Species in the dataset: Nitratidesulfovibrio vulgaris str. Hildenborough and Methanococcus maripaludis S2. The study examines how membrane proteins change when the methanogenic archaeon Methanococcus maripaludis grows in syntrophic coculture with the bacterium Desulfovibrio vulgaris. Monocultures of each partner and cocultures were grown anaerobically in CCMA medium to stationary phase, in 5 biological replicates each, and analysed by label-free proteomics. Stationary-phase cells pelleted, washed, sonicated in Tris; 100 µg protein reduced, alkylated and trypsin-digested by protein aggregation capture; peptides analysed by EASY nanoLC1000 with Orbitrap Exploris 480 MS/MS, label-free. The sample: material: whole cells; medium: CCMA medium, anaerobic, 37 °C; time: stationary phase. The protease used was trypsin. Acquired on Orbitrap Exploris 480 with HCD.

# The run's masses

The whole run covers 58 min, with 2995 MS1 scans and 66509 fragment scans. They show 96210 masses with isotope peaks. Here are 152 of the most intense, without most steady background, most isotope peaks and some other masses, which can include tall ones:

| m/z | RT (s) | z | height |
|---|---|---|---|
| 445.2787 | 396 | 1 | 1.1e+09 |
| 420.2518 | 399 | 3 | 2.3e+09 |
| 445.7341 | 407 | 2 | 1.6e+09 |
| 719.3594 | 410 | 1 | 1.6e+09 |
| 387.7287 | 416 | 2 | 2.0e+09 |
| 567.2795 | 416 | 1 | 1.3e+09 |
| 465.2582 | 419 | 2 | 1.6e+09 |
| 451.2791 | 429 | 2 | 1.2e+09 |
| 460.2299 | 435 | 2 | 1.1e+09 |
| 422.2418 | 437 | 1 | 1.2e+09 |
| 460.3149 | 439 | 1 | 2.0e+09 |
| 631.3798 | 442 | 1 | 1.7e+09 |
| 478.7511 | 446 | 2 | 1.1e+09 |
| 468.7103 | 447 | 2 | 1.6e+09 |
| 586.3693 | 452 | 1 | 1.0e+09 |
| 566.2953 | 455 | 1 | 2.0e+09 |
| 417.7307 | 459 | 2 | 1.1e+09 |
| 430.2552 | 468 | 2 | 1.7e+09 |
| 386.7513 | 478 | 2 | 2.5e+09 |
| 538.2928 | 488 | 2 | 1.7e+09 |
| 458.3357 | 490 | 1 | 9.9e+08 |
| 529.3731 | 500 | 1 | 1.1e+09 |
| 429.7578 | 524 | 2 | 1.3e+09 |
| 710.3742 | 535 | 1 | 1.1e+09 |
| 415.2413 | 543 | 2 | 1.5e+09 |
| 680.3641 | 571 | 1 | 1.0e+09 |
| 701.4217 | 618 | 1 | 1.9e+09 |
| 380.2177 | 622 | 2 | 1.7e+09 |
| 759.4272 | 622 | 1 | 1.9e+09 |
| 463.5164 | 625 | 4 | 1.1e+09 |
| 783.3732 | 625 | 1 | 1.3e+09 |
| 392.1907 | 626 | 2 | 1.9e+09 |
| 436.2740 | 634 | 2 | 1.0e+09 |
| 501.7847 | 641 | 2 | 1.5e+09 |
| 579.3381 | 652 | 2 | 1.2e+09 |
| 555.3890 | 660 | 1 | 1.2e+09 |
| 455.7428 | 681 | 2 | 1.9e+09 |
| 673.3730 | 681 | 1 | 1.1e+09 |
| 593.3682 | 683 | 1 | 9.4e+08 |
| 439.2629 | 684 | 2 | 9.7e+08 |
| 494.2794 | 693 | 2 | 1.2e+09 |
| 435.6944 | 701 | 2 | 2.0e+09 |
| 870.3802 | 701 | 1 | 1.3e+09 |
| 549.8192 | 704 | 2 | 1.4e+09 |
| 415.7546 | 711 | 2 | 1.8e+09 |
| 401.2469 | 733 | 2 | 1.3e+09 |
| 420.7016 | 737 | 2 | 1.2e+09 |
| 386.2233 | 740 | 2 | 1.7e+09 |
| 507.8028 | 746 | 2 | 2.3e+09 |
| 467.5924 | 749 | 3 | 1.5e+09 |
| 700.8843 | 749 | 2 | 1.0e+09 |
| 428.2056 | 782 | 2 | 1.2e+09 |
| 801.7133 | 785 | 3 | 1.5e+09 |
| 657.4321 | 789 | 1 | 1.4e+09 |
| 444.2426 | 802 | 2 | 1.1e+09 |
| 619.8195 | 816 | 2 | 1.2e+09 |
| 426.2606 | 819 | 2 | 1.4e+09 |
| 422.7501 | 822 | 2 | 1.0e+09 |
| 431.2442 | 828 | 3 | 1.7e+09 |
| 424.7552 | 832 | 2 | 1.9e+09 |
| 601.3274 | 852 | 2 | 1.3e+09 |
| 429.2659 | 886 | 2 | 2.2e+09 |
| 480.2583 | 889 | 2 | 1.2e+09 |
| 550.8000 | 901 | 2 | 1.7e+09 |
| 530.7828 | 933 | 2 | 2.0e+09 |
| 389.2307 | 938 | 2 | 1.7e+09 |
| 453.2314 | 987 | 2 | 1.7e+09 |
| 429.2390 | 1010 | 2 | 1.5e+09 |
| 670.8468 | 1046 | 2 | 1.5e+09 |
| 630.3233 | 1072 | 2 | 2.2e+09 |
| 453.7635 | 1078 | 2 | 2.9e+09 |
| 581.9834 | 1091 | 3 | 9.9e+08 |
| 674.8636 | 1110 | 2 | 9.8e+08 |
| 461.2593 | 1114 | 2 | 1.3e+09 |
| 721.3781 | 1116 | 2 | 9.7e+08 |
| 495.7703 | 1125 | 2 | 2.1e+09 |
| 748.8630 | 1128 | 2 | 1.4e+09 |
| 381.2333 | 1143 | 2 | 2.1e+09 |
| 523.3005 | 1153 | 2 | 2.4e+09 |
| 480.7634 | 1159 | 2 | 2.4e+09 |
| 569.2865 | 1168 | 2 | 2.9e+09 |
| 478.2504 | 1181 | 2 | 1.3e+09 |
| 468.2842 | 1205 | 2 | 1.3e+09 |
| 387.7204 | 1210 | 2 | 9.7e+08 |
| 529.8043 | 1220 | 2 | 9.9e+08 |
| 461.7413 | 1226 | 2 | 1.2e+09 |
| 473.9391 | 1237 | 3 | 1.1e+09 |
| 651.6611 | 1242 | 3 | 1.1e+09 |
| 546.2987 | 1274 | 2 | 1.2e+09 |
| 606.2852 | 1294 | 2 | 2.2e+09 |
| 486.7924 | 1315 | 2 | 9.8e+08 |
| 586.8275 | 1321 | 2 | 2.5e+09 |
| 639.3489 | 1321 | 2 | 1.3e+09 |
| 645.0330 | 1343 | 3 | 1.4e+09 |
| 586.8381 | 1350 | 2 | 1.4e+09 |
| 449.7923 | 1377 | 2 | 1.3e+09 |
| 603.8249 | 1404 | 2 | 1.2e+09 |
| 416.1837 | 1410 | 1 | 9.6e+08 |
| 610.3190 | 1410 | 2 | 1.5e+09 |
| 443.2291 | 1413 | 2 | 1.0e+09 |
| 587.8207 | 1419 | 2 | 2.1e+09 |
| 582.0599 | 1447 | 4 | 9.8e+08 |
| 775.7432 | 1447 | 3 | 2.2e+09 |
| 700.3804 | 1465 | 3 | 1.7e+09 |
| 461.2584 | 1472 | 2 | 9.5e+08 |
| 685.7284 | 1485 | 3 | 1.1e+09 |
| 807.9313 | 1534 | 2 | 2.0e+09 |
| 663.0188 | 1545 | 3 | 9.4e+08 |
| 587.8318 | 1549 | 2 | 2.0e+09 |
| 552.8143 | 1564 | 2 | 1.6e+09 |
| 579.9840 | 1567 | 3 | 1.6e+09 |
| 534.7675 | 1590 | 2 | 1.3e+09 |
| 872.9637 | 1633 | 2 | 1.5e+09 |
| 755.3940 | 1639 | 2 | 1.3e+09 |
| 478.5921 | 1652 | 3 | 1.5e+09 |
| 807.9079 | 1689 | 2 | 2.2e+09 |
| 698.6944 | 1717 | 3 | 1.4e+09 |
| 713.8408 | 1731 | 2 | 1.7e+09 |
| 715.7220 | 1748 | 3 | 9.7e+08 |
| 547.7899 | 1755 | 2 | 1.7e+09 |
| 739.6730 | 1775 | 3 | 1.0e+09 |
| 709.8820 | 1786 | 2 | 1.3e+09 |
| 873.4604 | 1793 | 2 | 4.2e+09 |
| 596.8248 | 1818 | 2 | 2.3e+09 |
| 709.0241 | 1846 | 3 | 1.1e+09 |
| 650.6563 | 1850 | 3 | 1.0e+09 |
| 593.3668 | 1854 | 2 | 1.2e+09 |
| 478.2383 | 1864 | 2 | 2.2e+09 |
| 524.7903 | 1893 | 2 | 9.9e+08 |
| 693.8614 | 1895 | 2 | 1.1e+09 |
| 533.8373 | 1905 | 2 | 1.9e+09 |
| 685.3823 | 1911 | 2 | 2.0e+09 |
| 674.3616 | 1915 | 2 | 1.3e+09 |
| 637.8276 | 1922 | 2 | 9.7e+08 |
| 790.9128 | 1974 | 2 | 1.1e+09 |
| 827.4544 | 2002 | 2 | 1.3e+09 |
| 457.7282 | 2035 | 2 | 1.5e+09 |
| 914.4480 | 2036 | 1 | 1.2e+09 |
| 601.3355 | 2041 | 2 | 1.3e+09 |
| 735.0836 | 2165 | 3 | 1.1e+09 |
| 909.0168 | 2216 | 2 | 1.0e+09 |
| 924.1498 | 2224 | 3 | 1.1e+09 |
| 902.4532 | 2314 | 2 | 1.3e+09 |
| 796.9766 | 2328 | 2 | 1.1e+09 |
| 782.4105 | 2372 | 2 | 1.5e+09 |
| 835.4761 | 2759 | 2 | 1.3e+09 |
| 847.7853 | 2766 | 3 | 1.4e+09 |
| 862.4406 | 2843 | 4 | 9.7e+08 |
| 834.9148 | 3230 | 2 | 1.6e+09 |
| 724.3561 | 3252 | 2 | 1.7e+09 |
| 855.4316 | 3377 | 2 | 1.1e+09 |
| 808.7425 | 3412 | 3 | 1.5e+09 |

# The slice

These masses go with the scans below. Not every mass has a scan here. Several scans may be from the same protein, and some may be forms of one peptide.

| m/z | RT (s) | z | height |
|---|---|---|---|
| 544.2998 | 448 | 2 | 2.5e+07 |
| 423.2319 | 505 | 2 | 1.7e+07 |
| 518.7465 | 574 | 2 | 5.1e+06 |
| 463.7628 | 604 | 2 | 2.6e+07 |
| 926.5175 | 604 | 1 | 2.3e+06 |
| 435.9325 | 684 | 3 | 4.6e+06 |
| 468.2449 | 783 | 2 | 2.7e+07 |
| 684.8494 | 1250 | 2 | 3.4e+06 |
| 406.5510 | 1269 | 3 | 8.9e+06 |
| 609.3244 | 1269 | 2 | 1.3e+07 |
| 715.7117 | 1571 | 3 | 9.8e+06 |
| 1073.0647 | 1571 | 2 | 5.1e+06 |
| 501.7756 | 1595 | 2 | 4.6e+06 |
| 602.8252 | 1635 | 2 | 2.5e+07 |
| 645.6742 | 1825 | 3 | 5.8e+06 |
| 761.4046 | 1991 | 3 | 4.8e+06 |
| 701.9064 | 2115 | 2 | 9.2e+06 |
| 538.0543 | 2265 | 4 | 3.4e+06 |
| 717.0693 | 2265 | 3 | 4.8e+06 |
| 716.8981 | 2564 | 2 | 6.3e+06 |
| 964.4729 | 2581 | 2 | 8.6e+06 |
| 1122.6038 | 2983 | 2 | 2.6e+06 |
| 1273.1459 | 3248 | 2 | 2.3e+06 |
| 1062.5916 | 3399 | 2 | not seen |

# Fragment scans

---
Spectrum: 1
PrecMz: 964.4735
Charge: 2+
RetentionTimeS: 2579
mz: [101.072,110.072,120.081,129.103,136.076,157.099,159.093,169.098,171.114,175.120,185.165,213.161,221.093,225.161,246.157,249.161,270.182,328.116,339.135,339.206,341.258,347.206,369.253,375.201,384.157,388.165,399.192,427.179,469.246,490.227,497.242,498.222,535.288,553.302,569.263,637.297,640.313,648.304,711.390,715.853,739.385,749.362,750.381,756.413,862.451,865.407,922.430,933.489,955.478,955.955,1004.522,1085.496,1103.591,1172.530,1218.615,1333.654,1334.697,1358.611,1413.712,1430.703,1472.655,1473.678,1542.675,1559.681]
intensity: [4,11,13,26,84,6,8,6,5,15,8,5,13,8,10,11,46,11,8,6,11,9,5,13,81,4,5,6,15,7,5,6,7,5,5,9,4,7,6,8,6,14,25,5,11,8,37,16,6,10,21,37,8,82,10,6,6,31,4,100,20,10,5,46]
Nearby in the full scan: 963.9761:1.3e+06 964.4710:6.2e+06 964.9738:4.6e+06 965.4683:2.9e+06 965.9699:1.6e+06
Matches:
1. VGLVSNWSYGDLFDEAR (0.99)
Fragment matches: immonium F = 120.081 | a2 = 129.103 | immonium Y = 136.076 | b2 = 157.099 | immonium W = 159.093 | internal GL = 171.114 | y1 = 175.120 | internal LV-28 = 185.165 | internal LV = 213.161 | internal YG = 221.093 | y2 = 246.157 | b3 = 270.182 | a4 = 341.258 | b4 = 369.253 | y3 = 375.201 | internal SNW = 388.165 | y4 = 490.227 | b6-17 = 553.302 | y5 = 637.297 | b7-17 = 739.385 | y6 = 750.381 | b7 = 756.413 | y7 = 865.407 | y8 = 922.430 | precursor-17^2 = 955.955 | y9 = 1085.496 | y10 = 1172.530 | y11 = 1358.611 | y12 = 1472.655 | y13-17 = 1542.675 | y13 = 1559.681

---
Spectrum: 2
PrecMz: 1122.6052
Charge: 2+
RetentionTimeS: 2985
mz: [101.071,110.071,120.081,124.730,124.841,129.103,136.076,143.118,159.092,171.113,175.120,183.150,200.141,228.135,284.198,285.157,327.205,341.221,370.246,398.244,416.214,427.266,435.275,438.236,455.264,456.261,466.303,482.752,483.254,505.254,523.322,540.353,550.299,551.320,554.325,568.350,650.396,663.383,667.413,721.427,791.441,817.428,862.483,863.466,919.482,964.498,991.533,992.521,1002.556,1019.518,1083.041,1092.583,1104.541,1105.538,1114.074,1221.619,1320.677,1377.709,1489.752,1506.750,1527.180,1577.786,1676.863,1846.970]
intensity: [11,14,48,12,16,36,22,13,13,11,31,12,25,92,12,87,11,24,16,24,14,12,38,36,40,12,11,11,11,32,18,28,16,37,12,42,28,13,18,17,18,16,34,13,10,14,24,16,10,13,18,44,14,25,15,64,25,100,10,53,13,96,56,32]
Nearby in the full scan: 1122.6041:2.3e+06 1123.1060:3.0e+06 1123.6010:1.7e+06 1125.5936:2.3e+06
Matches:
1. NLGIGIVAEGVETEAQLDFLR (0.99)
Fragment matches: immonium Q = 101.071 | immonium F = 120.081 | internal LG-28 = 143.118 | internal LG = 171.113 | y1 = 175.120 | a2 = 200.141 | b2 = 228.135 | internal LGI = 284.198 | b3 = 285.157 | internal LGIG = 341.221 | a4 = 370.246 | b4 = 398.244 | a5 = 427.266 | y3 = 435.275 | b5-17 = 438.236 | b5 = 455.264 | a6 = 540.353 | y4 = 550.299 | b6-17 = 551.320 | b6 = 568.350 | b7-17 = 650.396 | y5 = 663.383 | b7 = 667.413 | b8-17 = 721.427 | y6 = 791.441 | y7 = 862.483 | y8 = 991.533 | y9 = 1092.583 | precursor-17^2 = 1114.074 | y10 = 1221.619 | y11 = 1320.677 | y12 = 1377.709 | y13 = 1506.750 | y14 = 1577.786 | y15 = 1676.863 | y17 = 1846.970

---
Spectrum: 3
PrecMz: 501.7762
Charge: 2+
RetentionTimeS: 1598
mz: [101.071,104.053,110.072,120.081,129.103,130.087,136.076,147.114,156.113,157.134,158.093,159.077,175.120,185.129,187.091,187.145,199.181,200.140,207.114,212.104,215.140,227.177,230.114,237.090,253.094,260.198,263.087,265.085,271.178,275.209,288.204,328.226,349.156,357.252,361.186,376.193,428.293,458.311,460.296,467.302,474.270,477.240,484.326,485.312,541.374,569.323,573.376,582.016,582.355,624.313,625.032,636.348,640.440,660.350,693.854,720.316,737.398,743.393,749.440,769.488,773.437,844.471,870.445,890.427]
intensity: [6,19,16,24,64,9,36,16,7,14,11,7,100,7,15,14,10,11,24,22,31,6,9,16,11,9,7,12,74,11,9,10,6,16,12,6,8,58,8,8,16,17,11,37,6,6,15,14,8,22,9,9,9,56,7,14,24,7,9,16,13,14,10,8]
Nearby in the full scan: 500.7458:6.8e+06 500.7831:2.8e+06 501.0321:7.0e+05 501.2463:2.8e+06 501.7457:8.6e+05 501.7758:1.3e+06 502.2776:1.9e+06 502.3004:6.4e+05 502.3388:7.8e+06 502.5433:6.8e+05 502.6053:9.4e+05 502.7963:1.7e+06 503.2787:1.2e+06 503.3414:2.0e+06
Matches:
1. ASAIWLGER (0.99)
Fragment matches: y1-17 = 158.093 | b2 = 159.077 | y1 = 175.120 | b3-18 = 212.104 | b3 = 230.114 | y3 = 361.186 | y4 = 474.270 | y5 = 660.350 | y6 = 773.437 | y7 = 844.471

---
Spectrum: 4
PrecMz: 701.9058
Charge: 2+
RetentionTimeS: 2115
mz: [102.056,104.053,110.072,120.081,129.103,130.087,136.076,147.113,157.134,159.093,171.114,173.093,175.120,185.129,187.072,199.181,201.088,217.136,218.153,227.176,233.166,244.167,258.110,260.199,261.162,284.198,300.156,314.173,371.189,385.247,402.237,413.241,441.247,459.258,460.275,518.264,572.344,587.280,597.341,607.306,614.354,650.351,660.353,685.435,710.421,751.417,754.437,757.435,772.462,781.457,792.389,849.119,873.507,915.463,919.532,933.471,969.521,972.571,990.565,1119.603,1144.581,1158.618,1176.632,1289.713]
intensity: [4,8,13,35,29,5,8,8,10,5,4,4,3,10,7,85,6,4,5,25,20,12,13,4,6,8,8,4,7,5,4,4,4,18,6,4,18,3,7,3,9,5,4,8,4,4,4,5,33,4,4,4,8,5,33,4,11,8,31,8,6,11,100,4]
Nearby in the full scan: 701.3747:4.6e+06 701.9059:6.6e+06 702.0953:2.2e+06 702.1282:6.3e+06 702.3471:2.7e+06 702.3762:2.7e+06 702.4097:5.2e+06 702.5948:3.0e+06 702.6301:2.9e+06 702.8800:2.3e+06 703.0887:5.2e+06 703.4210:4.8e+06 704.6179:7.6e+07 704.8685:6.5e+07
Matches:
1. LIGEAFSIIGGTPK (0.99)
Fragment matches: immonium E = 102.056 | immonium F = 120.081 | y1-18 = 129.103 | y1-17 = 130.087 | y1 = 147.113 | internal IG = 171.114 | internal EA-28 = 173.093 | internal GE = 187.072 | a2 = 199.181 | internal EA = 201.088 | b2 = 227.176 | y2 = 244.167 | internal GEA = 258.110 | b3 = 284.198 | internal IGE = 300.156 | a4 = 385.247 | y4 = 402.237 | b4 = 413.241 | y5-18 = 441.247 | y5 = 459.258 | y6 = 572.344 | y8 = 772.462 | y9 = 919.532 | y10 = 990.565 | y11 = 1119.603 | y12-18 = 1158.618 | y12 = 1176.632 | y13 = 1289.713

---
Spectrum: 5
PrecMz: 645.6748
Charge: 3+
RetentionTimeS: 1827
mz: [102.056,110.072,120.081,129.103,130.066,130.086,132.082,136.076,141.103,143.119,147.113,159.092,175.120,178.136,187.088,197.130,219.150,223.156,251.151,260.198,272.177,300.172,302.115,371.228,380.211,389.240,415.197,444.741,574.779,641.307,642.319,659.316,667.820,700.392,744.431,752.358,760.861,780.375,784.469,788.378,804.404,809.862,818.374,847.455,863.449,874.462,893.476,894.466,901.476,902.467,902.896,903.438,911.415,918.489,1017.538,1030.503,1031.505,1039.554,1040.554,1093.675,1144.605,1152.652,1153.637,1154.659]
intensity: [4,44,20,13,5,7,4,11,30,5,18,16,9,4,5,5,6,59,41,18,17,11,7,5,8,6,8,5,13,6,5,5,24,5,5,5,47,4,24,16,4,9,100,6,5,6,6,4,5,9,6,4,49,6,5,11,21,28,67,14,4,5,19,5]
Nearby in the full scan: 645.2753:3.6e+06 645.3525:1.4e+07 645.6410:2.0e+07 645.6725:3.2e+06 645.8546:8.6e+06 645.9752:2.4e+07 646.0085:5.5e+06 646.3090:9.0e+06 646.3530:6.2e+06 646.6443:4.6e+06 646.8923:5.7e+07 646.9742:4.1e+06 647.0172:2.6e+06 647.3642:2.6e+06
Matches:
1. GLFRPEFAGSEEQNLLK (0.90)
Fragment matches: immonium E = 102.056 | immonium F = 120.081 | y1-18 = 129.103 | y1-17 = 130.086 | a2 = 143.119 | y1 = 147.113 | y2 = 260.198 | b3-18 = 300.172 | b6 = 700.392 | y6 = 744.431 | b7 = 847.455 | b8-17 = 901.476 | b8 = 918.489 | y9 = 1017.538
Probable co-eluting peptide: HIFENFIEIK (2+), giving b2 = 251.151 | y3 = 389.240 | b5 = 641.307 | b6 = 788.378 | b8 = 1030.503 | y8 = 1039.554

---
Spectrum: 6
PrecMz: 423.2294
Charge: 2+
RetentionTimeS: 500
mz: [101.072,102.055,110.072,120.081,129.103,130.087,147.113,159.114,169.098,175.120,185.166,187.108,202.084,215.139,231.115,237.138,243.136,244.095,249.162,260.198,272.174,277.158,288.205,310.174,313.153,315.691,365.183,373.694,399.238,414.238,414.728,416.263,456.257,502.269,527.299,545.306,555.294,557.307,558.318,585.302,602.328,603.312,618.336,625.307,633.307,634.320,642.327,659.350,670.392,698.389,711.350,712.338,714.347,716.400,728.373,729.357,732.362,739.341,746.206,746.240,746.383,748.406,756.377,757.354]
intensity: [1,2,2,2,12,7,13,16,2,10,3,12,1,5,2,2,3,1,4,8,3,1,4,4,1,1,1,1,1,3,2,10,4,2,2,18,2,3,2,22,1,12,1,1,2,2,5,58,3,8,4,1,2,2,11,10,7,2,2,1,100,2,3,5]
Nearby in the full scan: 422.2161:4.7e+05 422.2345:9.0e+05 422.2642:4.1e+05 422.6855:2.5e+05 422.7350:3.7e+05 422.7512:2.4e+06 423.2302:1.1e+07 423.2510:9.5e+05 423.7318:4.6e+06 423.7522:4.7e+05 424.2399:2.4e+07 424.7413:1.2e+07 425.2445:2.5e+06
Matches:
1. VSNEQLR (0.99)
Fragment matches: immonium Q = 101.072 | immonium E = 102.055 | a2 = 159.114 | b2-18 = 169.098 | y1 = 175.120 | b2 = 187.108 | internal SN = 202.084 | internal NE = 244.095 | y2 = 288.205 | y6-17^2 = 365.183 | y6^2 = 373.694 | y3-17 = 399.238 | y3 = 416.263 | y4-18 = 527.299 | y4 = 545.306 | y5-17 = 642.327 | y5 = 659.350 | y6-18 = 728.373 | y6-17 = 729.357 | y6 = 746.383

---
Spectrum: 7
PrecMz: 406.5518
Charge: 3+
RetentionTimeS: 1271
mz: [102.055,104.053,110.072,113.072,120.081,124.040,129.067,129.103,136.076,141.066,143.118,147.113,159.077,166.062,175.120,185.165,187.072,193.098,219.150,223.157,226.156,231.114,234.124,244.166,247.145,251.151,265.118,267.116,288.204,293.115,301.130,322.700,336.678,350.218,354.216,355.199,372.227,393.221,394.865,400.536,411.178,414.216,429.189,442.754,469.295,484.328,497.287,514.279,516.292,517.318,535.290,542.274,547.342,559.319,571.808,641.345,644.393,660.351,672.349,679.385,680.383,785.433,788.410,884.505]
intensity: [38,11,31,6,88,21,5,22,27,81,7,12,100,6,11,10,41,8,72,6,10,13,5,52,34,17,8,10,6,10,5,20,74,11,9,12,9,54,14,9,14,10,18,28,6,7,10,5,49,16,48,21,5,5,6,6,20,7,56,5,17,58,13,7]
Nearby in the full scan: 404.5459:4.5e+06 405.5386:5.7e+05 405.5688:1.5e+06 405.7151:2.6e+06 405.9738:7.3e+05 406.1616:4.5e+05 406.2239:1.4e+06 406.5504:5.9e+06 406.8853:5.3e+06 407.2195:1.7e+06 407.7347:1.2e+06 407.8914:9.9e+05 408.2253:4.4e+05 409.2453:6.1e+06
Matches:
1. GEFVLHYQPK (0.99)
Fragment matches: immonium E = 102.055 | immonium H = 110.072 | immonium F = 120.081 | y1-18 = 129.103 | immonium Y = 136.076 | y1 = 147.113 | a2 = 159.077 | b2 = 187.072 | internal FV-28 = 219.150 | internal LH-28 = 223.157 | y2-18 = 226.156 | y2 = 244.166 | internal FV = 247.145 | internal LH = 251.151 | internal HY = 301.130 | y5^2 = 336.678 | internal VLH = 350.218 | y3-18 = 354.216 | y3-17 = 355.199 | y3 = 372.227 | y6^2 = 393.221 | internal LHY = 414.216 | internal HYQ = 429.189 | y7^2 = 442.754 | internal FVLH = 497.287 | y8^2 = 516.292 | y4 = 535.290 | internal LHYQ = 542.274 | y9-18^2 = 571.808 | y5 = 672.349 | y6 = 785.433 | y7 = 884.505

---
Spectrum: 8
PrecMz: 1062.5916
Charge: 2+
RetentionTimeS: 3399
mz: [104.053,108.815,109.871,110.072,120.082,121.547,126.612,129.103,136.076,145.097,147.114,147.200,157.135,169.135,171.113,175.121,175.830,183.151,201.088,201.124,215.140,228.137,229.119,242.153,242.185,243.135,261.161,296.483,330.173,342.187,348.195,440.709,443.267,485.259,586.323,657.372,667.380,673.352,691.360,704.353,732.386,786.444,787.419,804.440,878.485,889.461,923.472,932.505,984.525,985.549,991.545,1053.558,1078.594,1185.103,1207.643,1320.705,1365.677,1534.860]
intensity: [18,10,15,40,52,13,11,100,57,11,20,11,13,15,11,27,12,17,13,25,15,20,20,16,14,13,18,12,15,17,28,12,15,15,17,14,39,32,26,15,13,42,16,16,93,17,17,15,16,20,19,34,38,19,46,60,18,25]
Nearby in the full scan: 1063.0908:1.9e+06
Matches:
1. SLFLETLIESLPNPLFYK (0.99)
Fragment matches: immonium F = 120.082 | y1-18 = 129.103 | immonium Y = 136.076 | y1 = 147.114 | b2 = 201.124 | internal TL = 215.140 | internal LE = 243.135 | internal LF = 261.161 | b3 = 348.195 | b4-18 = 443.267 | y5 = 667.380 | b6-18 = 673.352 | b6 = 691.360 | b7-18 = 786.444 | b7 = 804.440 | y7 = 878.485 | y8 = 991.545 | y9 = 1078.594 | y10 = 1207.643 | y11 = 1320.705 | y13 = 1534.860

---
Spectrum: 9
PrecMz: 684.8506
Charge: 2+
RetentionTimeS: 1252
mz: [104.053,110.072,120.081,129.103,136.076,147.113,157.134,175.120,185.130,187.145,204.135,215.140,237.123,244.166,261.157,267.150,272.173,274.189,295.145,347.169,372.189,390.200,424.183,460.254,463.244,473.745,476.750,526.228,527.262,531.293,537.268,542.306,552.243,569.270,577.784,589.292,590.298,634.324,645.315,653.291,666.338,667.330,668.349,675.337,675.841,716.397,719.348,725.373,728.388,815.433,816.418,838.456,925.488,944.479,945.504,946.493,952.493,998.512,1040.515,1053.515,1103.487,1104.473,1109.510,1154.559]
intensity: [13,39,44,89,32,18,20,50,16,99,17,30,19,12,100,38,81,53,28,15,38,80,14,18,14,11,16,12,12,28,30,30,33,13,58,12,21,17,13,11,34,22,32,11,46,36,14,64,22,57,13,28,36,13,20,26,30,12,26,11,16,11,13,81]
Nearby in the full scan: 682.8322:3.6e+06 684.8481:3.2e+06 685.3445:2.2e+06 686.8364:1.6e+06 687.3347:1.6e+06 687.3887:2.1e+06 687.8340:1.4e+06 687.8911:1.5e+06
Matches:
1. TINDSLGHALGDR (0.99)
Fragment matches: immonium H = 110.072 | y1 = 175.120 | a2 = 187.145 | b2 = 215.140 | y3 = 347.169 | y4 = 460.254 | y9^2 = 463.244 | y5 = 531.293 | y11-17^2 = 569.270 | y11^2 = 577.784 | y12^2 = 634.324 | y6 = 668.349 | precursor-18^2 = 675.841 | y7 = 725.373 | y8 = 838.456 | y9 = 925.488 | y10 = 1040.515 | y11 = 1154.559

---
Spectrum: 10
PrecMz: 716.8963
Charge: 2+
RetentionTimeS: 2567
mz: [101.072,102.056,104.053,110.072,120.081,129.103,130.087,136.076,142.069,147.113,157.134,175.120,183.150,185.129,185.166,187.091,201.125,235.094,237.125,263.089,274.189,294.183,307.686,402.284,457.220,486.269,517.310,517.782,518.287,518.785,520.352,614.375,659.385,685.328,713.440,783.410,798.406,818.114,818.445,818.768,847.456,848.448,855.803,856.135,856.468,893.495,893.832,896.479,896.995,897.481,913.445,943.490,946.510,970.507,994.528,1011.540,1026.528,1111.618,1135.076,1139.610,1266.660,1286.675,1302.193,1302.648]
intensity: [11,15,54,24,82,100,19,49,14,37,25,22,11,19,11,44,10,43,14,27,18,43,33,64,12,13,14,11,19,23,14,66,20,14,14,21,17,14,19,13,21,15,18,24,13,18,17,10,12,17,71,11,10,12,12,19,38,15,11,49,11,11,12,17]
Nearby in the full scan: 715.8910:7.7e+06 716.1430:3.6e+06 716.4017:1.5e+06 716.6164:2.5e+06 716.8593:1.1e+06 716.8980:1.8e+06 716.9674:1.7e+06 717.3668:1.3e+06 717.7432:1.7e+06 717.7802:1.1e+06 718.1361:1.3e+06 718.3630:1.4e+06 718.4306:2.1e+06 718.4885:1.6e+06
Matches:
1. DRLNDAIDLLFK (0.99)
Fragment matches: immonium F = 120.081 | y1-18 = 129.103 | y1-17 = 130.087 | y1 = 147.113 | y2 = 294.183 | b8^2 = 457.220 | y4 = 520.352 | y11^2 = 659.385 | b6 = 685.328 | b7 = 798.406 | b8 = 913.445 | b9 = 1026.528 | a10 = 1111.618 | b10 = 1139.610 | b11 = 1286.675

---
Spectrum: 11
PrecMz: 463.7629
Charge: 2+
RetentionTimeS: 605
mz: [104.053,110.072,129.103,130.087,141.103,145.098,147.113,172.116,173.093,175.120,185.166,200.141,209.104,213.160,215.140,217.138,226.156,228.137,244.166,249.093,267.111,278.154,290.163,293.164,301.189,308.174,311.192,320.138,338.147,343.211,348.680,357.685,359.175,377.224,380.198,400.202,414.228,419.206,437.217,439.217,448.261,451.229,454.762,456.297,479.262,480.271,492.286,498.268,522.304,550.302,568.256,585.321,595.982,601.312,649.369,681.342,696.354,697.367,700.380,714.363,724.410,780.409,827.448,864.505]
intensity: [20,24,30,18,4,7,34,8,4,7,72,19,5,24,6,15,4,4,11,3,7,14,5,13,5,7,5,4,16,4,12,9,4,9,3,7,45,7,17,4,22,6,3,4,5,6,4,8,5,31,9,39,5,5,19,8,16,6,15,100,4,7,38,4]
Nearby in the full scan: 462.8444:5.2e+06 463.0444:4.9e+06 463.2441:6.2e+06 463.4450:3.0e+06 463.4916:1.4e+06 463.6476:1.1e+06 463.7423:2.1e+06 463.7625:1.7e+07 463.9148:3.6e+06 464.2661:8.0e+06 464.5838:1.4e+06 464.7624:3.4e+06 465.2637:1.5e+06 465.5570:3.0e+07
Matches:
1. VLEHAVMK (0.99)
Fragment matches: immonium M = 104.053 | immonium H = 110.072 | y1-18 = 129.103 | y1-17 = 130.087 | y1 = 147.113 | a2 = 185.166 | internal HA = 209.104 | b2 = 213.160 | internal EH = 267.111 | y2 = 278.154 | y5^2 = 293.164 | internal HAV = 308.174 | internal EHA-18 = 320.138 | internal EHA = 338.147 | y6-18^2 = 348.680 | y6^2 = 357.685 | y3 = 377.224 | y7^2 = 414.228 | internal EHAV = 437.217 | internal HAVM = 439.217 | y4 = 448.261 | internal LEHA = 451.229 | b4 = 479.262 | a5 = 522.304 | b5 = 550.302 | y5 = 585.321 | b6 = 649.369 | y6-18 = 696.354 | y6 = 714.363 | b7 = 780.409 | y7 = 827.448

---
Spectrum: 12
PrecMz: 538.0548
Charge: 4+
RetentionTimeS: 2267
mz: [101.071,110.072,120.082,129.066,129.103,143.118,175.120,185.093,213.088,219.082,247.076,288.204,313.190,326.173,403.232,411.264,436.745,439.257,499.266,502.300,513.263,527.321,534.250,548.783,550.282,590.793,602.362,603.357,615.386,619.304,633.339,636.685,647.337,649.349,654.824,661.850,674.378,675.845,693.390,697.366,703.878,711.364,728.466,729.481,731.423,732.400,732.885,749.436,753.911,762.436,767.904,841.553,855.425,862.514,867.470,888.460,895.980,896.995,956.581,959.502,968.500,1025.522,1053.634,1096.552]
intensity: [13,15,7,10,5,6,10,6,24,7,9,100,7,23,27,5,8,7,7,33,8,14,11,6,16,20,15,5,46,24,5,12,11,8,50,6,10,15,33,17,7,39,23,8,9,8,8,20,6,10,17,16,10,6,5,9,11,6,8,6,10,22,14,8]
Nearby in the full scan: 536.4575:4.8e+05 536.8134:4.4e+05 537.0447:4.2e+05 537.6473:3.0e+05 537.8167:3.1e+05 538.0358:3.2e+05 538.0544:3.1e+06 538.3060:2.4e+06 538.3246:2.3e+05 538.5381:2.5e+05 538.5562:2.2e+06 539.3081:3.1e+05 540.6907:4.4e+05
Matches:
1. AGLDVFRAEHPDLILVDLR (0.99)
Fragment matches: a2 = 101.071 | immonium H = 110.072 | immonium F = 120.082 | b2 = 129.066 | y1 = 175.120 | internal PD-28 = 185.093 | internal PD = 213.088 | y2 = 288.204 | internal PDL = 326.173 | y3 = 403.232 | internal PDLI = 439.257 | y4 = 502.300 | y9^2 = 527.321 | b10^2 = 548.783 | y5 = 615.386 | y16^3 = 636.685 | b12^2 = 654.824 | y17^3 = 674.378 | y18^3 = 693.390 | b13^2 = 711.364 | y6 = 728.466 | b14^2 = 767.904 | y7 = 841.553 | y8 = 956.581 | b9 = 959.502 | y9 = 1053.634 | b10 = 1096.552

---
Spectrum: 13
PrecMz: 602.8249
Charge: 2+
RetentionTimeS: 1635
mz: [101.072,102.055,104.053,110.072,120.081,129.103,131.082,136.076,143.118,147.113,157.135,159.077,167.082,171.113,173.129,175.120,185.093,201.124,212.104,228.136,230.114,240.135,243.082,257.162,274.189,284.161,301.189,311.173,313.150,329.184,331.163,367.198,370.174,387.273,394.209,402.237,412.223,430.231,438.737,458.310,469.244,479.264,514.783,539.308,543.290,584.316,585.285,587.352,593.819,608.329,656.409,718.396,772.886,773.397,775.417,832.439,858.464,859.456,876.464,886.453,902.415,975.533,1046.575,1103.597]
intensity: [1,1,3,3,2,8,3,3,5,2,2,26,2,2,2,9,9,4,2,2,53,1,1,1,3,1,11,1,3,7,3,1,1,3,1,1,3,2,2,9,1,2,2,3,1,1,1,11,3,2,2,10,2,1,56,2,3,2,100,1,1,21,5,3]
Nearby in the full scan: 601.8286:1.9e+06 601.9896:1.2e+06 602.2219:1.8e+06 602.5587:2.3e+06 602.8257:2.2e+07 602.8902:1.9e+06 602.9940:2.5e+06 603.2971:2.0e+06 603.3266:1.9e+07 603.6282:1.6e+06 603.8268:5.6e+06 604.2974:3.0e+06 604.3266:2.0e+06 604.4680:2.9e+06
Matches:
1. TGAVTGMEALVR (0.99)
Fragment matches: immonium E = 102.055 | immonium M = 104.053 | a2 = 131.082 | internal AV-28 = 143.118 | b2 = 159.077 | internal AV = 171.113 | internal VT-28 = 173.129 | y1 = 175.120 | internal VT = 201.124 | b3-18 = 212.104 | internal GAV = 228.136 | b3 = 230.114 | y2-17 = 257.162 | y2 = 274.189 | a4 = 301.189 | b4-18 = 311.173 | b4 = 329.184 | y3 = 387.273 | a5 = 402.237 | b5-18 = 412.223 | b5 = 430.231 | y8^2 = 438.737 | y4 = 458.310 | b6-18 = 469.244 | y9-18^2 = 479.264 | y10-18^2 = 514.783 | y11-18^2 = 543.290 | y5 = 587.352 | precursor-18^2 = 593.819 | y6 = 718.396 | y7 = 775.417 | y8 = 876.464 | y9 = 975.533 | y10 = 1046.575 | y11 = 1103.597

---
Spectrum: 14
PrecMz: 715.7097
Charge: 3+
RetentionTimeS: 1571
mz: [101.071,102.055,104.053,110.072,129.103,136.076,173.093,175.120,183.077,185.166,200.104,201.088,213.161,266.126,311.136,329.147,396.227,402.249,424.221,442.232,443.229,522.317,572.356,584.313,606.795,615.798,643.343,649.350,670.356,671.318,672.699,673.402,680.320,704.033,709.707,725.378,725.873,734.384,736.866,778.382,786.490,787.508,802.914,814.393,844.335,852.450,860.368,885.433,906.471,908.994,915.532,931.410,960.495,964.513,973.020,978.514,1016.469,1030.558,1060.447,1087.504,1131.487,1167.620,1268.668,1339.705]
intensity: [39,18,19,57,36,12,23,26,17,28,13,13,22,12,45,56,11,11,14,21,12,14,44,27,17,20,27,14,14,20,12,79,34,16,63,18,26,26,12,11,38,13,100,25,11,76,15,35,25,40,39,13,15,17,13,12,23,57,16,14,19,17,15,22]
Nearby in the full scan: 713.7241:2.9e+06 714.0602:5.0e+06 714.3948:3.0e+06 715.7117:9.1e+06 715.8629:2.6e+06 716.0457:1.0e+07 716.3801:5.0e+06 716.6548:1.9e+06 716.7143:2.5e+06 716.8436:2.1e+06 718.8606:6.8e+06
Matches:
1. EAQIVHQATHDELTGLLNR (0.99)
Fragment matches: immonium Q = 101.071 | a1 = 102.055 | immonium H = 110.072 | a2 = 173.093 | y1 = 175.120 | b2-18 = 183.077 | internal IV-28 = 185.166 | internal AQ = 200.104 | b2 = 201.088 | internal IV = 213.161 | internal HQ = 266.126 | b3-18 = 311.136 | b3 = 329.147 | y3 = 402.249 | b4-18 = 424.221 | b4 = 442.232 | y5 = 572.356 | y10^2 = 584.313 | b11-18^2 = 606.795 | b11^2 = 615.798 | y12^2 = 670.356 | b12-18^2 = 671.318 | y18^3 = 672.699 | y6 = 673.402 | b12^2 = 680.320 | precursor-18^3 = 709.707 | y13-18^2 = 725.378 | y13-17^2 = 725.873 | y13^2 = 734.384 | b13^2 = 736.866 | b14-18^2 = 778.382 | y7 = 786.490 | y14^2 = 802.914 | y15^2 = 852.450 | y16^2 = 908.994 | y8 = 915.532 | b9-18 = 960.495 | y17-17^2 = 964.513 | y17^2 = 973.020 | b9 = 978.514 | y9 = 1030.558 | y10 = 1167.620 | y11 = 1268.668 | y12 = 1339.705
Probable co-eluting peptide: DKGEVESDAEAMANMDHLGK (3+), giving y7 = 814.393 | b8 = 860.368 | y8 = 885.433 | b9 = 931.410 | y9 = 1016.469 | b10 = 1060.447 | y10 = 1087.504 | b11 = 1131.487

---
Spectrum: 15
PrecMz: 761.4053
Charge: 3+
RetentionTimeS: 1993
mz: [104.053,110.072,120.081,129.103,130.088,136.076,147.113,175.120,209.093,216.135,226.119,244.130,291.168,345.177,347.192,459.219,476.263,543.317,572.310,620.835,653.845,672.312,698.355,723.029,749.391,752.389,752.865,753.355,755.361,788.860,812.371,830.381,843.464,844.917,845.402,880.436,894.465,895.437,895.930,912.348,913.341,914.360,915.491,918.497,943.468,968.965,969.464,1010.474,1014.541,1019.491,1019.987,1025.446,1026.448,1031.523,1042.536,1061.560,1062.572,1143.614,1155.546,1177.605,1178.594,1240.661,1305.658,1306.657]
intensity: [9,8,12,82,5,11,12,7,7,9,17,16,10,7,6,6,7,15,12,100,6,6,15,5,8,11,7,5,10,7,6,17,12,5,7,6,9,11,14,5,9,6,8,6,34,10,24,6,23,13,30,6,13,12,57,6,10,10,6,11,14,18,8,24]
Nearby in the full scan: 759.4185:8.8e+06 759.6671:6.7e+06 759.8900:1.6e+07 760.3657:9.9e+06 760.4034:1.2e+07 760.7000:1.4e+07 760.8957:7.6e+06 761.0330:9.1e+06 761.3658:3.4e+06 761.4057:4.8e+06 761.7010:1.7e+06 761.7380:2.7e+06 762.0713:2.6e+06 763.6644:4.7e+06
Matches:
1. WVRDDGTIVPPQDFIPVAEK (0.90)
Fragment matches: immonium F = 120.081 | y1-18 = 129.103 | y1-17 = 130.088 | y1 = 147.113 | y3 = 347.192 | y5 = 543.317 | y10^2 = 572.310 | y11^2 = 620.835 | b5 = 672.312 | internal PPQDFI = 698.355 | b7-18 = 812.371 | b7 = 830.381 | y8 = 918.497 | b8 = 943.468 | a9 = 1014.541 | b9 = 1042.536 | y10 = 1143.614 | y11 = 1240.661

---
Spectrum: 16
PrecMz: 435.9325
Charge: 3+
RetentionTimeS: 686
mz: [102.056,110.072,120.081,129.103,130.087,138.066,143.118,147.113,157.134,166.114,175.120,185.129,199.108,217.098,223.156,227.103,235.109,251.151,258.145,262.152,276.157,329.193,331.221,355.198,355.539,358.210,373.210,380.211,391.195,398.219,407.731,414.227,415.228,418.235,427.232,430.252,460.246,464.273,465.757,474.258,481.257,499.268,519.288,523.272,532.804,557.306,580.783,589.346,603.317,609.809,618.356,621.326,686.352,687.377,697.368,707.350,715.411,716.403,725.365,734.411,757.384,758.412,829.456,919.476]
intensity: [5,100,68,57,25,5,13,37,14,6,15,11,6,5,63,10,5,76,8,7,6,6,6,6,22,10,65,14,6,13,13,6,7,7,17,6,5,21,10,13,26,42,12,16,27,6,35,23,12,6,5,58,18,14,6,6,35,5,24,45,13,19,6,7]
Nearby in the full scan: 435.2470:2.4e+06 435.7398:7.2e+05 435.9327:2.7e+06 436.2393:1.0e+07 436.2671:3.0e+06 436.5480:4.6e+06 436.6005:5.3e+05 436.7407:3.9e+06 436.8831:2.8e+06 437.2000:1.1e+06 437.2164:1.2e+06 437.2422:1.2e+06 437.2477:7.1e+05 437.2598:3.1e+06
Matches:
1. KLHIGPTLDRR (0.99)
Fragment matches: immonium H = 110.072 | y2^2 = 166.114 | y1 = 175.120 | y2 = 331.221 | y9^3 = 355.539 | y7^2 = 407.731 | precursor-17^3 = 430.252 | y8^2 = 464.273 | y9^2 = 532.804 | y10^2 = 589.346
Probable co-eluting peptide: HLFTPEK (2+), giving y1 = 147.113 | b2 = 251.151 | y2 = 276.157 | y3 = 373.210 | b3 = 398.219 | y4 = 474.258 | b4 = 499.268 | y5 = 621.326 | b6 = 725.365 | y6 = 734.411

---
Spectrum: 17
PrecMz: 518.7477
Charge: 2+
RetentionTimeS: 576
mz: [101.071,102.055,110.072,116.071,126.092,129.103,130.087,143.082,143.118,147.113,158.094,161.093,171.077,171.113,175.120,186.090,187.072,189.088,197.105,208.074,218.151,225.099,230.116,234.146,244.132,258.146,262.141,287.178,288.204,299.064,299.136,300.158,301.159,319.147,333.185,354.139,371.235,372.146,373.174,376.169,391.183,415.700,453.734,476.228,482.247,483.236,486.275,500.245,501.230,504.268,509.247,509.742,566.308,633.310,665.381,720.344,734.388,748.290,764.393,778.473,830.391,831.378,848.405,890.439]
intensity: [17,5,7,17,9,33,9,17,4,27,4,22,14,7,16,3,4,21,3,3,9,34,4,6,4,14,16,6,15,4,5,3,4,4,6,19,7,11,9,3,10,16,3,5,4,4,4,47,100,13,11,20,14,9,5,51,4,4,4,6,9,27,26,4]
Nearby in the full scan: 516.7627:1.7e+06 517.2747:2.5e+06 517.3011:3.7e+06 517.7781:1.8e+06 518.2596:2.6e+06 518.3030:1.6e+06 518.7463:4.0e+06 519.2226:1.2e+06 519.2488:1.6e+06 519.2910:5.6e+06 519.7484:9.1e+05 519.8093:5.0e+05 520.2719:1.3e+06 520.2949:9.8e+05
Matches:
1. STQSELEDK (0.99)
Fragment matches: immonium Q = 101.071 | immonium E = 102.055 | y1-18 = 129.103 | y1-17 = 130.087 | y1 = 147.113 | a2 = 161.093 | b2-18 = 171.077 | b2 = 189.088 | y2-18 = 244.132 | y2 = 262.141 | b3-18 = 299.136 | y3-18 = 373.174 | y3 = 391.183 | y7-18^2 = 415.700 | y4 = 504.268 | precursor-18^2 = 509.742 | y5 = 633.310 | y6 = 720.344 | y7-18 = 830.391 | y7-17 = 831.378 | y7 = 848.405

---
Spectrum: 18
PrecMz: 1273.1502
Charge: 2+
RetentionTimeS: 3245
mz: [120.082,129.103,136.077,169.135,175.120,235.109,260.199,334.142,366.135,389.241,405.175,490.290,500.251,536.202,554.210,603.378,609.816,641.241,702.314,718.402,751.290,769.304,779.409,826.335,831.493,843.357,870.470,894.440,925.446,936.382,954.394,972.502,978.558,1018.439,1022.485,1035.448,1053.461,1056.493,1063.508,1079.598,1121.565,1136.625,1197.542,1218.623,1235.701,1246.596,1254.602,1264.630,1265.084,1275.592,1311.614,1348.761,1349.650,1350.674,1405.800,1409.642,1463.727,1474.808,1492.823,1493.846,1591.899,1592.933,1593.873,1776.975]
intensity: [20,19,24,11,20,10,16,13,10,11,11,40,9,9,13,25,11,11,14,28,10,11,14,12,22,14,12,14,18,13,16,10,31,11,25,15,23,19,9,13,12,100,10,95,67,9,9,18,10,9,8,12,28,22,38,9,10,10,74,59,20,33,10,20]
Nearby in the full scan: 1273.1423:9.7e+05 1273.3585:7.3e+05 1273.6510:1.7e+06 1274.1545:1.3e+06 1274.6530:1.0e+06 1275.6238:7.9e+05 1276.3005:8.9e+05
Matches:
1. STYSDSQGQVSGIVGTFLDITELK (0.99)
Fragment matches: immonium F = 120.082 | y1-18 = 129.103 | immonium Y = 136.077 | y2 = 260.199 | b3-18 = 334.142 | y3 = 389.241 | y4 = 490.290 | b5-18 = 536.202 | b5 = 554.210 | y5 = 603.378 | b6 = 641.241 | y6 = 718.402 | b7-18 = 751.290 | b7 = 769.304 | b8 = 826.335 | y7 = 831.493 | b9-18 = 936.382 | b9 = 954.394 | y8 = 978.558 | b10-18 = 1035.448 | b10 = 1053.461 | y9 = 1079.598 | y10 = 1136.625 | y11 = 1235.701 | precursor-17^2 = 1264.630 | y12 = 1348.761 | y13 = 1405.800 | b14 = 1409.642 | y14-18 = 1474.808 | y14 = 1492.823 | y15 = 1591.899 | y17 = 1776.975

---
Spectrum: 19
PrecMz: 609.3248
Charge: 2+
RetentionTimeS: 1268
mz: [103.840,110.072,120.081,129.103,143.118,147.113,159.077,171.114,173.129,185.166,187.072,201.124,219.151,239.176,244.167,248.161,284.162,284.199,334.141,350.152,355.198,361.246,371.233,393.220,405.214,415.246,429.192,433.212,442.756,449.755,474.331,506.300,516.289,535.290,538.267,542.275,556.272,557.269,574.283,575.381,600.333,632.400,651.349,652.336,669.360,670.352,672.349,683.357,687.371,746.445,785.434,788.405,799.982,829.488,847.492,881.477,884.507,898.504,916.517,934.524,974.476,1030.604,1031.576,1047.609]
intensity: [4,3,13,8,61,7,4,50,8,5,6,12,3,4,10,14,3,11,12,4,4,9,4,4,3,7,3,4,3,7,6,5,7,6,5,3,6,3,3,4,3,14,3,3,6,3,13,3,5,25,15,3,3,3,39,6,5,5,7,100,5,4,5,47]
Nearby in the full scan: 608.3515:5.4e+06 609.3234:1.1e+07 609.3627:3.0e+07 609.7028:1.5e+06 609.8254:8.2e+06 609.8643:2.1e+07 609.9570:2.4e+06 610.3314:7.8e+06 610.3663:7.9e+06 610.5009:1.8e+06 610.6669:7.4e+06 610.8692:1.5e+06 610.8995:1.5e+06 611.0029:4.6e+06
The same neutral mass as scan 7, at another charge and at about the same time. Recurring here: scan 7's y2, y4, y5, y6, y6^2, y7, y7^2 and y8^2.
Matches:
1. GEFVLHYQPK (0.99)
Fragment matches: immonium H = 110.072 | immonium F = 120.081 | y1-18 = 129.103 | y1 = 147.113 | a2 = 159.077 | b2 = 187.072 | y2 = 244.167 | b3 = 334.141 | y3-17 = 355.198 | y6^2 = 393.220 | a4 = 405.214 | b4 = 433.212 | y7^2 = 442.756 | y8^2 = 516.289 | y4 = 535.290 | y5 = 672.349 | b6 = 683.357 | y6 = 785.434 | y7 = 884.507 | b8 = 974.476 | y8 = 1031.576
Probable co-eluting peptide: AVISTNGTLITK (2+), giving b2 = 171.114 | y2 = 248.161 | b3 = 284.199 | y3 = 361.246 | b4 = 371.233 | y4 = 474.331 | y5 = 575.381 | y6 = 632.400 | y7 = 746.445 | y8 = 847.492 | y9 = 934.524 | y10 = 1047.609

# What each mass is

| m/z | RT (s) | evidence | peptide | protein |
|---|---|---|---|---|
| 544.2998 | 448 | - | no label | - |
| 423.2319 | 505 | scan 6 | VSNEQLR | Response regulator/sensory box/GGDEF domain/EAL domain protein (Q72F10) |
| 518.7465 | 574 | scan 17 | STQSELEDK | Response regulator/sensory box/GGDEF domain/EAL domain protein (Q72F10) |
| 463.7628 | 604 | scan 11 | VLEHAVMK | Response regulator/sensory box/GGDEF domain/EAL domain protein (Q72F10) |
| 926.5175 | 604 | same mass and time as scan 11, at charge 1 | VLEHAVMK | Response regulator/sensory box/GGDEF domain/EAL domain protein (Q72F10) |
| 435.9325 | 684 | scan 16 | KLHIGPTLDRR | Solute-binding protein family 3/N-terminal domain-containing protein (Q728E1) |
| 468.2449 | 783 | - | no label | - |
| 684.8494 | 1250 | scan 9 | TINDSLGHALGDR | Response regulator/sensory box/GGDEF domain/EAL domain protein (Q72F10) |
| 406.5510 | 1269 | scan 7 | GEFVLHYQPK | Response regulator/sensory box/GGDEF domain/EAL domain protein (Q72F10) |
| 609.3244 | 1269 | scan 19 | GEFVLHYQPK | Response regulator/sensory box/GGDEF domain/EAL domain protein (Q72F10) |
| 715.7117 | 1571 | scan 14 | EAQIVHQATHDELTGLLNR | Response regulator/sensory box/GGDEF domain/EAL domain protein (Q72F10) |
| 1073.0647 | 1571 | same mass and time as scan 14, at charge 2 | EAQIVHQATHDELTGLLNR | Response regulator/sensory box/GGDEF domain/EAL domain protein (Q72F10) |
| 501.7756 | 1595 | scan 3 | ASAIWLGER | Solute-binding protein family 3/N-terminal domain-containing protein (Q728E1) |
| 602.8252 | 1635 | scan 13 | TGAVTGMEALVR | Response regulator/sensory box/GGDEF domain/EAL domain protein (Q72F10) |
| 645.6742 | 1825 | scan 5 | GLFRPEFAGSEEQNLLK | Solute-binding protein family 3/N-terminal domain-containing protein (Q728E1) |
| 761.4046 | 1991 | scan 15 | WVRDDGTIVPPQDFIPVAEK | Response regulator/sensory box/GGDEF domain/EAL domain protein (Q72F10) |
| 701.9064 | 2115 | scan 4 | LIGEAFSIIGGTPK | Solute-binding protein family 3/N-terminal domain-containing protein (Q728E1) |
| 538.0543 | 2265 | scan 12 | AGLDVFRAEHPDLILVDLR | Response regulator/sensory box/GGDEF domain/EAL domain protein (Q72F10) |
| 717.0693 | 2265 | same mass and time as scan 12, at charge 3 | AGLDVFRAEHPDLILVDLR | Response regulator/sensory box/GGDEF domain/EAL domain protein (Q72F10) |
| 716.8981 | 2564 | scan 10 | DRLNDAIDLLFK | Solute-binding protein family 3/N-terminal domain-containing protein (Q728E1) |
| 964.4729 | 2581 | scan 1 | VGLVSNWSYGDLFDEAR | Solute-binding protein family 3/N-terminal domain-containing protein (Q728E1) |
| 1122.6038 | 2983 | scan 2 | NLGIGIVAEGVETEAQLDFLR | Response regulator/sensory box/GGDEF domain/EAL domain protein (Q72F10) |
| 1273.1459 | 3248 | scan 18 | STYSDSQGQVSGIVGTFLDITELK | Response regulator/sensory box/GGDEF domain/EAL domain protein (Q72F10) |
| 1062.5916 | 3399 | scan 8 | SLFLETLIESLPNPLFYK | Response regulator/sensory box/GGDEF domain/EAL domain protein (Q72F10) |

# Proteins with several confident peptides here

- Scans 1, 3, 4, 5, 10 and 16: 6 peptides of Solute-binding protein family 3/N-terminal domain-containing protein (DVU_2662, Q728E1, Nitratidesulfovibrio vulgaris). These scans cover residues 59-72, 139-155, 158-174, 188-196, 202-212 and 229-240 of its 254 residues.
- Scans 2, 6, 7, 8, 9, 11, 12, 13, 14, 15, 17, 18 and 19: 12 peptides of Response regulator/sensory box/GGDEF domain/EAL domain protein (DVU_0408, Q72F10, Nitratidesulfovibrio vulgaris). These scans cover residues 40-58, 113-120, 151-184, 260-283, 286-304, 334-346, 475-484, 489-520 and 664-684 of its 715 residues.